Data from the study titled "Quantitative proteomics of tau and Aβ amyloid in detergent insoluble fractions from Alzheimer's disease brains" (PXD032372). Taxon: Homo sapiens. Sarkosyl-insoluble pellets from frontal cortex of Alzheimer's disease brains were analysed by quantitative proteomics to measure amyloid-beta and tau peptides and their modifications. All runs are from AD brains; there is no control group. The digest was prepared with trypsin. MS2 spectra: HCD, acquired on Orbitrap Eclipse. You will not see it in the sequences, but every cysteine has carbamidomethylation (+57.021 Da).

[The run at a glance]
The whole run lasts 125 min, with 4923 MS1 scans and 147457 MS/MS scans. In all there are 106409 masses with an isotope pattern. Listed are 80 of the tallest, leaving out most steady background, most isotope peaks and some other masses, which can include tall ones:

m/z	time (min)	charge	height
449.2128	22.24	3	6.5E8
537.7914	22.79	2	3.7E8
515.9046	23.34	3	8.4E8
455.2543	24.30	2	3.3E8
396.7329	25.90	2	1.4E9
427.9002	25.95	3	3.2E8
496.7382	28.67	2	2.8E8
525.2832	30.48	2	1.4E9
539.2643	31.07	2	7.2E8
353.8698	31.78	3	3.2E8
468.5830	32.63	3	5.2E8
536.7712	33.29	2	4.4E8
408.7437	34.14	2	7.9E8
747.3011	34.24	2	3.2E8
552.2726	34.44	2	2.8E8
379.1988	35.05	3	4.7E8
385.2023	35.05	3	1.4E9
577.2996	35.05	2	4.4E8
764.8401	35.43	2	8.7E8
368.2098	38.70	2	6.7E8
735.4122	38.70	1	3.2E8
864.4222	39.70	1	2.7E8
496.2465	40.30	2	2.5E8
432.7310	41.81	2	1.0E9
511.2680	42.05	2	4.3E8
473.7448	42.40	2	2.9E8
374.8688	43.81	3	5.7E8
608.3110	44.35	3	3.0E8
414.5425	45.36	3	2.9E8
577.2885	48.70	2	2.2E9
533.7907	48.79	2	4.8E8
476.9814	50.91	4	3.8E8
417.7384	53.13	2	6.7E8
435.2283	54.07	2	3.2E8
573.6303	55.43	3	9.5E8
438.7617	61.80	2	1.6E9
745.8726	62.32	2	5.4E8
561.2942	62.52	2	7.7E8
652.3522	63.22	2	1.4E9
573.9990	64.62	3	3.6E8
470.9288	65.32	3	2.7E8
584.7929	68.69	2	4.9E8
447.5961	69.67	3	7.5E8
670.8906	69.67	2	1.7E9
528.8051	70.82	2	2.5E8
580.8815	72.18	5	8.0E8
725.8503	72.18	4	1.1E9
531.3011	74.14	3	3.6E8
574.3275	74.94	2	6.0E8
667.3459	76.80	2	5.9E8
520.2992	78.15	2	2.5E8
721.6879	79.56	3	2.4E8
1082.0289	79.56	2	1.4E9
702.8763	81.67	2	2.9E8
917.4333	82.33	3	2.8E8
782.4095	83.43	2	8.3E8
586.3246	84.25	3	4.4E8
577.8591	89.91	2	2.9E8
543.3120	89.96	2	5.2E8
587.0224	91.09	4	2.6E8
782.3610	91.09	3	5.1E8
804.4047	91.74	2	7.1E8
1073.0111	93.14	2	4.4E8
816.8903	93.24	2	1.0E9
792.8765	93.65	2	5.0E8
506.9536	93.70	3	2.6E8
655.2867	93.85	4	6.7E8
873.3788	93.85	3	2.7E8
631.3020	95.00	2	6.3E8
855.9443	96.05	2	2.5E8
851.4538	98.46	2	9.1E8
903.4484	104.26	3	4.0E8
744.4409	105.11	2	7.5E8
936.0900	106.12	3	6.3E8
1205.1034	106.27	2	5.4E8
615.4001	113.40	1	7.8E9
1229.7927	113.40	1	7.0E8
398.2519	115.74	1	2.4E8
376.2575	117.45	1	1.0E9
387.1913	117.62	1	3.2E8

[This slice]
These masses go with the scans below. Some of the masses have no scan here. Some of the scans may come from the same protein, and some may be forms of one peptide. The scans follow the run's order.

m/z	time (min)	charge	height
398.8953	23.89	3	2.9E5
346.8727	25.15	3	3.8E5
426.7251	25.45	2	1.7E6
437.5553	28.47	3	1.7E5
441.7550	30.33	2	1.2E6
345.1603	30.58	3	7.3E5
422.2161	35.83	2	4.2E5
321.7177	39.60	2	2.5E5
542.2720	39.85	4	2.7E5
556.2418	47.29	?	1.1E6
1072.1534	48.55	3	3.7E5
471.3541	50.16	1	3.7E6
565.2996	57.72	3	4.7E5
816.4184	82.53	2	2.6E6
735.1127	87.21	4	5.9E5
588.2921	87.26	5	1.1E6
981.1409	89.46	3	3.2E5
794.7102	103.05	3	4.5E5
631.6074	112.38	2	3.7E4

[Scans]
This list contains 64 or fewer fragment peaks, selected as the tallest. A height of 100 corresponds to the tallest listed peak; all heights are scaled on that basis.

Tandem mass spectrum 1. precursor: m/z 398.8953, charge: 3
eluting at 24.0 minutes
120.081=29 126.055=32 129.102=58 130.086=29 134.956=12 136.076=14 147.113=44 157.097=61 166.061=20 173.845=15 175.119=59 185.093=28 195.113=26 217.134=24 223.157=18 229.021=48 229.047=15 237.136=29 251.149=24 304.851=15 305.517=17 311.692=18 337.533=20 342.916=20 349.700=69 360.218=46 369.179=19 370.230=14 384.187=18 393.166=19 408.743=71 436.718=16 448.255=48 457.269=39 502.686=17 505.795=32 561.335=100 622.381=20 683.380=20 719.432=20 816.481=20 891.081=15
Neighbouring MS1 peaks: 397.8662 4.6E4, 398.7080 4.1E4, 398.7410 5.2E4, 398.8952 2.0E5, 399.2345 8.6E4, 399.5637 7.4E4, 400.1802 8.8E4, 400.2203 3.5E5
Match: SPPPPPPPPRR [99%]
Source protein: Sickle tail protein homolog (KIAA1217, Q5T5P2)
Identified fragments: 157.097 [a2], 175.119 [y1], 185.093 [b2], 311.692 [y5(2+)], 337.533 [y9(3+)], 360.218 [y6(2+)], 408.743 [y7(2+)], 457.269 [y8(2+)], 505.795 [y9(2+)], 622.381 [y5], 719.432 [y6], 816.481 [y7]

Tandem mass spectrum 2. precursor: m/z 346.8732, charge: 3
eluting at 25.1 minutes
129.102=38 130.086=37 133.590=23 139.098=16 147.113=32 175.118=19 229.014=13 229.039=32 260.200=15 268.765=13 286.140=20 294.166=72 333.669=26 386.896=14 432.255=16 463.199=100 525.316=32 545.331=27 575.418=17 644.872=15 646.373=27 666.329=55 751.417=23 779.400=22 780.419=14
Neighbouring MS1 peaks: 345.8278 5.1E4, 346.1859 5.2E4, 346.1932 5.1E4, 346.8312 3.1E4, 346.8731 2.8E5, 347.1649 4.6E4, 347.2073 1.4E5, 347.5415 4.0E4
Match: RHVTDGLLK [99%]
Source protein: Sickle tail protein homolog (KIAA1217, Q5T5P2)
Identified fragments: 129.102 [y1-18], 130.086 [y1-17], 147.113 [y1], 260.200 [y2], 286.140 [int. DGL], 294.166 [b2], 333.669 [b6(2+)], 545.331 [y5], 646.373 [y6], 666.329 [b6]

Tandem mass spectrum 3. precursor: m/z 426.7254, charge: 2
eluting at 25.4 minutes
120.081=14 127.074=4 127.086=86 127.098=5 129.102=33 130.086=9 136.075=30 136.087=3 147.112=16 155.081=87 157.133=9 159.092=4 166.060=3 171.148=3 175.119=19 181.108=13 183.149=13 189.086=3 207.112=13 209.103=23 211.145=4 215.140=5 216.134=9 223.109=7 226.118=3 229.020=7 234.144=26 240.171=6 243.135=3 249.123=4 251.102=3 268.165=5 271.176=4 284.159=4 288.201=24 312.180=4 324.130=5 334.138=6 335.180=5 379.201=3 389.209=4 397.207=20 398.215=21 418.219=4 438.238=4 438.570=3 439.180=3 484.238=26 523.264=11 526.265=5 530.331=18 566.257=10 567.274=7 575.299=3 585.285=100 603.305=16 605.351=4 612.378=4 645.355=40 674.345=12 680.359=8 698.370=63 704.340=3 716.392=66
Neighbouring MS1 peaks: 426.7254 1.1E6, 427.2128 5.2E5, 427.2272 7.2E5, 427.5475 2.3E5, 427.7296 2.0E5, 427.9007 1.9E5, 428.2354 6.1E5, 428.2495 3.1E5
Match: GPITSYSK [99%]
Source protein: Sickle tail protein homolog (KIAA1217, Q5T5P2)
Identified fragments: 127.086 [a2], 129.102 [y1-18], 130.086 [y1-17], 136.075 [imm(Y)], 147.112 [y1], 155.081 [b2], 183.149 [int. PI-28], 189.086 [int. TS], 211.145 [int. PI], 215.140 [int. IT], 216.134 [y2-18], 223.109 [int. SY-28], 234.144 [y2], 240.171 [a3], 251.102 [int. SY], 268.165 [b3], 379.201 [y3-18], 389.209 [y7-18(2+)], 397.207 [y3], 398.215 [y7(2+)], 438.238 [b5-18], 439.180 [int. TSYS], 484.238 [y4], 567.274 [y5-18], 585.285 [y5], 680.359 [y6-18], 698.370 [y6]

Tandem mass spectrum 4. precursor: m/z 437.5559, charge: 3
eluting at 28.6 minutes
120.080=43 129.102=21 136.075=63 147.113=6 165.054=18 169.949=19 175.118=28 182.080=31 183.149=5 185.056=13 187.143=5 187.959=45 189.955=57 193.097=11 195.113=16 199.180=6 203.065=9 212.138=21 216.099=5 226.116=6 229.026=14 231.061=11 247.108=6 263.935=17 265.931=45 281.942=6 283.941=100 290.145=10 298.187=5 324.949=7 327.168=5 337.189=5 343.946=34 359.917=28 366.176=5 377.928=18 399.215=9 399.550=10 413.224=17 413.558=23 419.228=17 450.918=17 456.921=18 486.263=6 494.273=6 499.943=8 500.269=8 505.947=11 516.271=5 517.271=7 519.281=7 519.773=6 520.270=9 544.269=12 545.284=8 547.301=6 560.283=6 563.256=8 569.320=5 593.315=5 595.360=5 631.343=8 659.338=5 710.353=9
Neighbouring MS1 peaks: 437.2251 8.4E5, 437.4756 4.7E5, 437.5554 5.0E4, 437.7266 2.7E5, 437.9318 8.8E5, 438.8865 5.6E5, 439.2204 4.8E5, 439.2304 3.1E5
Match: no confident match

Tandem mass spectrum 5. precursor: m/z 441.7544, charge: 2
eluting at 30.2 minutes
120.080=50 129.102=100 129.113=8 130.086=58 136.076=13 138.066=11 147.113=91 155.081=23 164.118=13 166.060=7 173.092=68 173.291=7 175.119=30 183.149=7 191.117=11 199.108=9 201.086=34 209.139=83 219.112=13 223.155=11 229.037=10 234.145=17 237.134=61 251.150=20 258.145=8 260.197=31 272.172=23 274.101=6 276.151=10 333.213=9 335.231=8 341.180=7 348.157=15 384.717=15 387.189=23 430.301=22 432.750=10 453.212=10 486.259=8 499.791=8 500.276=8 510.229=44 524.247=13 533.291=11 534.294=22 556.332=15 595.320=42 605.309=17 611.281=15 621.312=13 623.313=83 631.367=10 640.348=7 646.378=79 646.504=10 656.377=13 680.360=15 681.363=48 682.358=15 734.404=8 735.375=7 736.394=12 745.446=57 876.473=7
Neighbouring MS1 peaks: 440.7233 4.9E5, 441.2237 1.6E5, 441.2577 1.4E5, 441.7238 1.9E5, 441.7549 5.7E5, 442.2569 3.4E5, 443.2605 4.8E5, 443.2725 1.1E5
Relative to scan 2, this peptide measures about 156.10 Da lighter. Shared peaks include that scan's y1, y2 and y6. Moved by the same mass: scan 2's b6 to 510.229 (b5 here).
Match: HVTDGLLK [99%]
Source protein: Sickle tail protein homolog (KIAA1217, Q5T5P2)
Identified fragments: 129.102 [y1-18], 130.086 [y1-17], 147.113 [y1], 209.139 [a2], 237.134 [b2], 260.197 [y2], 274.101 [int. TDG], 387.189 [int. TDGL], 430.301 [y4], 432.750 [prec-18(2+)], 453.212 [b4], 510.229 [b5], 595.320 [a6], 605.309 [b6-18], 623.313 [b6], 646.378 [y6], 736.394 [b7], 745.446 [y7]

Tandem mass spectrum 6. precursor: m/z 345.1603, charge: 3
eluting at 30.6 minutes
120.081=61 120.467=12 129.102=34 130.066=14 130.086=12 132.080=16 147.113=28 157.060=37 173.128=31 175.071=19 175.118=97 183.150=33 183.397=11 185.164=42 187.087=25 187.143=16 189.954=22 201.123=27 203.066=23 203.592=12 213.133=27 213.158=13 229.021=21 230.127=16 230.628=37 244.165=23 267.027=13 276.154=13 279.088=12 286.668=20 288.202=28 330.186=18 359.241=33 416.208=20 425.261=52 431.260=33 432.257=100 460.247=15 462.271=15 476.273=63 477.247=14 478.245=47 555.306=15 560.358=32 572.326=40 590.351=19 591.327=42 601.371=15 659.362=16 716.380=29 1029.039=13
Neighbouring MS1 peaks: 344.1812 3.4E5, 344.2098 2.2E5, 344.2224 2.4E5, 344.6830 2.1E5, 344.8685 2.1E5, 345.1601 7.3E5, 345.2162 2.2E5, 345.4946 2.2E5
Match: SDDGSFHIR [99%]
Source protein: Bridge-like lipid transfer protein family member 3B (BLTP3B, A0JNW5)
Identified fragments: 120.081 [imm(F)], 175.071 [a2], 175.118 [y1], 203.066 [b2], 213.133 [y3(2+)], 286.668 [y4(2+)], 288.202 [y2], 330.186 [y5(2+)], 416.208 [y7(2+)], 425.261 [y3], 555.306 [y4-17], 572.326 [y4], 659.362 [y5], 716.380 [y6]

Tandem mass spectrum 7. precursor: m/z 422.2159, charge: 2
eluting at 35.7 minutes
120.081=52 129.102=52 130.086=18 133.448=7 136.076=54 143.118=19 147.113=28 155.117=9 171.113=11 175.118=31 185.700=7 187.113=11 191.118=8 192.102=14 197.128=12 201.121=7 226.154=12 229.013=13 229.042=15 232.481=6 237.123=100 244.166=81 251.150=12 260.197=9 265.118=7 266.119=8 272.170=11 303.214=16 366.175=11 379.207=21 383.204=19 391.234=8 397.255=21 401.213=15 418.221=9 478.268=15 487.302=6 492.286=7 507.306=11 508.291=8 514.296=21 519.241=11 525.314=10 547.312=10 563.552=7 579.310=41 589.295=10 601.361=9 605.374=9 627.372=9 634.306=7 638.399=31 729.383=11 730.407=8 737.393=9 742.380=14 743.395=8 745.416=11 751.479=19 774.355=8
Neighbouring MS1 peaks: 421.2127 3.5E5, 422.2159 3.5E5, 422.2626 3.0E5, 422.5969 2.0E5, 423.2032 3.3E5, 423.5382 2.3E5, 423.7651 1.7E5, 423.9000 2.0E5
Match: TYTSFPK [99%]
Source protein: Bridge-like lipid transfer protein family member 3B (BLTP3B, A0JNW5)
Identified fragments: 120.081 [imm(F)], 129.102 [y1-18], 130.086 [y1-17], 136.076 [imm(Y)], 147.113 [y1], 226.154 [y2-18], 237.123 [a2], 244.166 [y2], 265.118 [b2], 391.234 [y3], 478.268 [y4], 579.310 [y5], 742.380 [y6]
Probable co-eluting peptide: KGNTLLLQHLK (3+), giving 260.197 [y2], 397.255 [y3], 401.213 [b4], 514.296 [b5], 525.314 [y4], 638.399 [y5], 751.479 [y6]

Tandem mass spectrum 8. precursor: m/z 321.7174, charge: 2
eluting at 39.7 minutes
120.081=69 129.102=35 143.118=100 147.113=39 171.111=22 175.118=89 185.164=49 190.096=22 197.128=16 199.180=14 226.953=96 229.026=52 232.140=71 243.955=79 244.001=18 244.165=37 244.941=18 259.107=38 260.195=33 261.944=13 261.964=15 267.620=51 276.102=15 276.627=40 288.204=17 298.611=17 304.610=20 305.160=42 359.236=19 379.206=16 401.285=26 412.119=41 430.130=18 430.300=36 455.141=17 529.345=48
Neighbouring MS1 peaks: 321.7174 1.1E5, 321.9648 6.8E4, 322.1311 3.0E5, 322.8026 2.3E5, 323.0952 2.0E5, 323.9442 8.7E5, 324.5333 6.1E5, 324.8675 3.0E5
Match: no peptide assigned

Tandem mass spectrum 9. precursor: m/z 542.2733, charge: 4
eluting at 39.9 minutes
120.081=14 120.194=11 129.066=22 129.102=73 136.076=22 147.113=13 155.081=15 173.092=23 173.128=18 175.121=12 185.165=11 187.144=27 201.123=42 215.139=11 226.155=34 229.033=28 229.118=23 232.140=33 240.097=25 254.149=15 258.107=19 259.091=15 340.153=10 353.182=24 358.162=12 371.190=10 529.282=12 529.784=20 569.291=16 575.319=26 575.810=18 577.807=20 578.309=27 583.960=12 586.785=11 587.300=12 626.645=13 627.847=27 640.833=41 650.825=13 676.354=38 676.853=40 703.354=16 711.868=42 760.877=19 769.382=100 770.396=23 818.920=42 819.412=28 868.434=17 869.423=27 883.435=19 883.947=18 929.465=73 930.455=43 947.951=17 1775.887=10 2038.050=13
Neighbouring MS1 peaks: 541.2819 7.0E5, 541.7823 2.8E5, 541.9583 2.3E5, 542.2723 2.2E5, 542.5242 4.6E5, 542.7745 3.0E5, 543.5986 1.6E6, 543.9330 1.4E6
Match: ATVEEVDAAMNARPHKVDGR [99%]
Source protein: Heterogeneous nuclear ribonucleoprotein A1 (HNRNPA1, P09651) (or a close relative)
Identified fragments: 155.081 [b2-18], 173.092 [b2], 175.121 [y1], 232.140 [y2], 254.149 [b3-18], 258.107 [int. DAA], 340.153 [int. VEE-18], 358.162 [int. VEE], 575.319 [y10(2+)], 640.833 [y11(2+)], 676.354 [y12(2+)], 676.853 [y12(2+)+i], 703.354 [y13-17(2+)], 711.868 [y13(2+)], 760.877 [y14-17(2+)], 769.382 [y14(2+)], 818.920 [y15(2+)], 883.435 [y16(2+)], 947.951 [y17(2+)]

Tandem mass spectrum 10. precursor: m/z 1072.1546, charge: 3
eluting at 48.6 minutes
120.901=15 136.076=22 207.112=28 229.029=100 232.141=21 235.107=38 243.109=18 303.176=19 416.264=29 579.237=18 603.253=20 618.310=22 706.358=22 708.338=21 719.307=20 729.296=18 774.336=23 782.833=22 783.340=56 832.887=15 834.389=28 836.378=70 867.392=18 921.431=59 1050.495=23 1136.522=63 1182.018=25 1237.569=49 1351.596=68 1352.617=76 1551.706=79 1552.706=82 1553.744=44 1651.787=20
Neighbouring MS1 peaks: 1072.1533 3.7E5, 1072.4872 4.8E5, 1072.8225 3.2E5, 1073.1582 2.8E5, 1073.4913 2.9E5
Match: YAESQKEPQTCNQVSLNTSQSESSDLAGR [99%]
Source protein: Bridge-like lipid transfer protein family member 3B (BLTP3B, A0JNW5)
Identified fragments: 136.076 [imm(Y)], 207.112 [a2], 232.141 [y2], 235.107 [b2], 243.109 [int. NQ], 303.176 [y3], 416.264 [y4], 579.237 [b5], 618.310 [y6], 729.296 [int. PQTCNQ], 774.336 [b13-17(2+)], 782.833 [b13(2+)], 834.389 [y8], 836.378 [b7], 867.392 [b15-17(2+)], 921.431 [y9], 1136.522 [y11], 1182.018 [b21-18(2+)], 1237.569 [y12], 1351.596 [y13], 1551.706 [y15], 1552.706 [y15+i]

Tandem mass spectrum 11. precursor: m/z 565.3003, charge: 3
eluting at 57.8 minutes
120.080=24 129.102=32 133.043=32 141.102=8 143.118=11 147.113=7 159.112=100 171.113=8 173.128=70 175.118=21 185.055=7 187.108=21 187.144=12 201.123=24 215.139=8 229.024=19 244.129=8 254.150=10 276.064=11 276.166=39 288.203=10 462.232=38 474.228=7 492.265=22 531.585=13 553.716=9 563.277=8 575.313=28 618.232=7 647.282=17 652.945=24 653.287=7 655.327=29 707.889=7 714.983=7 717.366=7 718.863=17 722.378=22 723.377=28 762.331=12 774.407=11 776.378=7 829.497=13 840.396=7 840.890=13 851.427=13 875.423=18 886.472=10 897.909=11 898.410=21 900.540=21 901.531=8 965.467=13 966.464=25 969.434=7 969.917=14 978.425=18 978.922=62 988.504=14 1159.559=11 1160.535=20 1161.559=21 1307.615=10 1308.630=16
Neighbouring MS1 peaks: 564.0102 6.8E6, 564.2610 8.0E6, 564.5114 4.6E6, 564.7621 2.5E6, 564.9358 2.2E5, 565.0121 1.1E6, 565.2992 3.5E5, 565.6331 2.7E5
Match: LTGIPSHILNSSPSDR [90%]
Source protein: Death domain-containing protein CRADD (CRADD, P78560)
Identified fragments: 175.118 [y1], 187.144 [a2], 215.139 [b2], 254.150 [b3-18], 474.228 [y4], 563.277 [y10(2+)], 655.327 [y12(2+)], 762.331 [y7], 875.423 [y8], 988.504 [y9]
Probable co-eluting peptide: ISVCDEDKFGHNEFIGETR (4+), giving 201.123 [b2], 276.166 [y2], 462.232 [y4], 575.313 [y5], 722.378 [y6], 851.427 [y7], 965.467 [y8]

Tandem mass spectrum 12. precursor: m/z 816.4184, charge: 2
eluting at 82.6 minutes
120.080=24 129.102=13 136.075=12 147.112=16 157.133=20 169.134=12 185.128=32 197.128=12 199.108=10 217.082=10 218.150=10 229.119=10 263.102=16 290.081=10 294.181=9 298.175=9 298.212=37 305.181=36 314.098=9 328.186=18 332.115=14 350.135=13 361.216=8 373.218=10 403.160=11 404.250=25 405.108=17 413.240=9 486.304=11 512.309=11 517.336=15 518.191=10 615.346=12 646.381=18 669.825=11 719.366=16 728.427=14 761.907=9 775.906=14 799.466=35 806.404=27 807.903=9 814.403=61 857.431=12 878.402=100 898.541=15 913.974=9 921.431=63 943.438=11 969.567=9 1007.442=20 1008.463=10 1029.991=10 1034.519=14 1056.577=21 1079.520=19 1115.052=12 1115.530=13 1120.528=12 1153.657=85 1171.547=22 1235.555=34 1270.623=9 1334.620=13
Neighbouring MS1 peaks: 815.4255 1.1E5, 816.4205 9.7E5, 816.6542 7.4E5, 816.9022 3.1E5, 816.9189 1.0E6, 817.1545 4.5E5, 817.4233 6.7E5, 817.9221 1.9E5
Match: AILVDLEP(ox)GTMDSVR [45%]; AILVDLEPGTM(ox)DSVR [30%]; FDSEPSAVALELPTR [10%]
Source protein: Tubulin beta-2A chain (TUBB2A, Q13885) (or a close relative), if the peptide is right
Identified fragments, assuming the first: 157.133 [a2], 185.128 [b2], 298.212 [b3], 328.186 [int. LVD], 361.216 [y3], 512.309 [b5], 518.191 [int. P(ox)GTMD], 807.903 [prec-17(2+)], 878.402 [y8], 1007.442 [y9], 1120.528 [y10], 1235.555 [y11], 1334.620 [y12]

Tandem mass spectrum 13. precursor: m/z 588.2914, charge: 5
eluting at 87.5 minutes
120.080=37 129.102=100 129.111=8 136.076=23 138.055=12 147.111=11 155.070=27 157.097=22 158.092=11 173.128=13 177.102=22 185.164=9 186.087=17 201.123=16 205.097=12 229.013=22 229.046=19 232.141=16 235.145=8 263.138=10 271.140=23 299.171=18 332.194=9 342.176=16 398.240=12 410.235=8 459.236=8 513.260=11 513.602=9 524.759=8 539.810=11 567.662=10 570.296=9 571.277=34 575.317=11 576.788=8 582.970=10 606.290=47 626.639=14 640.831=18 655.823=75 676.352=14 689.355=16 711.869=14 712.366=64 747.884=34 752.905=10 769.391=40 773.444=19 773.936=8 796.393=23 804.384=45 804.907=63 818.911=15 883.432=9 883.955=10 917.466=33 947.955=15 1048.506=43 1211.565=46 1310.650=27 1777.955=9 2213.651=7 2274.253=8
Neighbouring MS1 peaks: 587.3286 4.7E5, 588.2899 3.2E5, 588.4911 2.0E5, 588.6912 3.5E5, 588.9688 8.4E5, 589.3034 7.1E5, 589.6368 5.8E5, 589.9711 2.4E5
Relative to scan 9, this peptide measures about 771.36 Da heavier. Recurring here: that scan's y10(2+), y11(2+), y12(2+), y13(2+), y14(2+), y15(2+), y16(2+) and y17(2+).
Match: GFGFVTYATVEEVDAAMNARPHKVDGR [90%]
Source protein: Heterogeneous nuclear ribonucleoprotein A1 (HNRNPA1, P09651) (or a close relative)
Identified fragments: 120.080 [imm(F)], 129.111 [imm(R)], 136.076 [imm(Y)], 158.092 [y1-17], 177.102 [a2], 205.097 [b2], 232.141 [y2], 513.260 [y14(3+)], 575.317 [y10(2+)], 640.831 [y11(2+)], 676.352 [y12(2+)], 711.869 [y13(2+)], 769.391 [y14(2+)], 818.911 [y15(2+)], 883.432 [y16(2+)], 947.955 [y17(2+)]
Probable co-eluting peptide: GVNAIVYMIDAADREK (3+), giving 147.111 [y1], 157.097 [b2], 271.140 [b3], 342.176 [b4], 689.355 [y6], 804.384 [y7], 917.466 [y8], 1048.506 [y9], 1211.565 [y10]

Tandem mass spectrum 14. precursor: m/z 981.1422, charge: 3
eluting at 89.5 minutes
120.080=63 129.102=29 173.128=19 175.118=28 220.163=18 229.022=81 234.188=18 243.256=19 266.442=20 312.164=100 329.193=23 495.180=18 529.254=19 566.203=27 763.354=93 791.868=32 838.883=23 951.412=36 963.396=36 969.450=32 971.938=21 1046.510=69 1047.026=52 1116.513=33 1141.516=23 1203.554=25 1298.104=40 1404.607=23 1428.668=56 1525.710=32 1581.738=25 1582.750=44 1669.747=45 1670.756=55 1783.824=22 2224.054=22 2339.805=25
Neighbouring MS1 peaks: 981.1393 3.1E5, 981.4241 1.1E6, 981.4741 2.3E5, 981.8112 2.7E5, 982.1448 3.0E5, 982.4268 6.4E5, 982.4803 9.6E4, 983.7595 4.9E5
Match: LSFGEDNSPVILSGPPQSFSEEDSFKK [90%]
Source protein: DNA polymerase iota (POLI, Q9UNA4)
Identified fragments: 120.080 [imm(F)], 129.102 [y1-18], 173.128 [a2], 763.354 [y13(2+)], 791.868 [y14(2+)], 969.450 [y8], 1116.513 [y9], 1203.554 [y10], 1428.668 [y12], 1525.710 [y13], 1582.750 [y14], 1669.747 [y15], 1670.756 [y15+i]

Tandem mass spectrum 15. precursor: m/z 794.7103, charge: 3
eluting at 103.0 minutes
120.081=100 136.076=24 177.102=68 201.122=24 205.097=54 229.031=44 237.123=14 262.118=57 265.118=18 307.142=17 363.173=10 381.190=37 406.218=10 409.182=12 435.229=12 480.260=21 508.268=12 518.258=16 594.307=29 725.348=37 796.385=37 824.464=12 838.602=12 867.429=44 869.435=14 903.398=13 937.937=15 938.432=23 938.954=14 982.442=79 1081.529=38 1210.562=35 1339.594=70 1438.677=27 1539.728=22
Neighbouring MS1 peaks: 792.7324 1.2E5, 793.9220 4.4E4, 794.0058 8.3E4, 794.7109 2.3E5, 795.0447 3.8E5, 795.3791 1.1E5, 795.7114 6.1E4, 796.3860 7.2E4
Match: GFGFVTYATVEEVDAAMNARPH [99%]
Source protein: Heterogeneous nuclear ribonucleoprotein A1 (HNRNPA1, P09651) (or a close relative)
Identified fragments: 120.081 [imm(F)], 136.076 [imm(Y)], 177.102 [a2], 201.122 [int. VT], 205.097 [b2], 237.123 [int. TY-28], 262.118 [b3], 265.118 [int. TY], 363.173 [y6(2+)], 381.190 [a4], 409.182 [b4], 480.260 [y4], 594.307 [y5], 725.348 [y6], 796.385 [y7], 867.429 [y8], 937.937 [y17(2+)], 938.432 [y17(2+)+i], 982.442 [y9], 1081.529 [y10], 1210.562 [y11], 1339.594 [y12], 1438.677 [y13], 1539.728 [y14]

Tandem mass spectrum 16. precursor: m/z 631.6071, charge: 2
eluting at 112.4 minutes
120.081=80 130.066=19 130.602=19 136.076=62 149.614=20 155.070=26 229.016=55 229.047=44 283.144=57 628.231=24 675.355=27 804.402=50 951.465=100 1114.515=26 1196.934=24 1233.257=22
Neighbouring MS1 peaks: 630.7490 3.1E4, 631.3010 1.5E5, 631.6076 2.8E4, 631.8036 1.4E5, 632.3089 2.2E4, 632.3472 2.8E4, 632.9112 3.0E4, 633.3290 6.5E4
Match: unassigned

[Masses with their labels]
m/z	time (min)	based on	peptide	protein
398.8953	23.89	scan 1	SPPPPPPPPRR	KIAA1217
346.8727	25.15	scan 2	RHVTDGLLK	KIAA1217
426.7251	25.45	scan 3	GPITSYSK	KIAA1217
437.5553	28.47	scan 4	unknown	-
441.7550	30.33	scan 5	HVTDGLLK	KIAA1217
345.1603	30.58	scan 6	SDDGSFHIR	BLTP3B
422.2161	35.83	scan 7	TYTSFPK	BLTP3B
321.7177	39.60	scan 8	unknown	-
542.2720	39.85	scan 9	ATVEEVDAAMNARPHKVDGR	HNRNPA1 (or a close relative)
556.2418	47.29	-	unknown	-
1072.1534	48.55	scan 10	YAESQKEPQTCNQVSLNTSQSESSDLAGR	BLTP3B
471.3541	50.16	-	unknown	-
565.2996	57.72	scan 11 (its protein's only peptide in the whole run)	LTGIPSHILNSSPSDR	CRADD (rests on one peptide)
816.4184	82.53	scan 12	AILVDLEP(ox)GTMDSVR (only a guess)	TUBB2A (or a close relative), if the peptide is right
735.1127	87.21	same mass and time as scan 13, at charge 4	GFGFVTYATVEEVDAAMNARPHKVDGR	HNRNPA1 (or a close relative)
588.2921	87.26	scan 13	GFGFVTYATVEEVDAAMNARPHKVDGR	HNRNPA1 (or a close relative)
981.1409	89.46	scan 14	LSFGEDNSPVILSGPPQSFSEEDSFKK	POLI
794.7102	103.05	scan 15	GFGFVTYATVEEVDAAMNARPH	HNRNPA1 (or a close relative)
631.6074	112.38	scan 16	unknown	-

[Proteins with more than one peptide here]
- Scans 1, 2, 3 and 5: 4 peptides of Sickle tail protein homolog (KIAA1217, Q5T5P2). These scans cover residues 584-591, 819-827 and 1044-1054 of its 1943 residues.
- Scans 6, 7 and 10: 3 peptides of Bridge-like lipid transfer protein family member 3B (BLTP3B, A0JNW5). These scans cover residues 639-645, 734-762 and 1352-1360 of its 1464 residues.
- Scans 9, 13 and 15: 3 peptides of Heterogeneous nuclear ribonucleoprotein A1 (HNRNPA1, P09651). These scans cover residues 56-82 of its 372 residues. Each could also come from a close relative.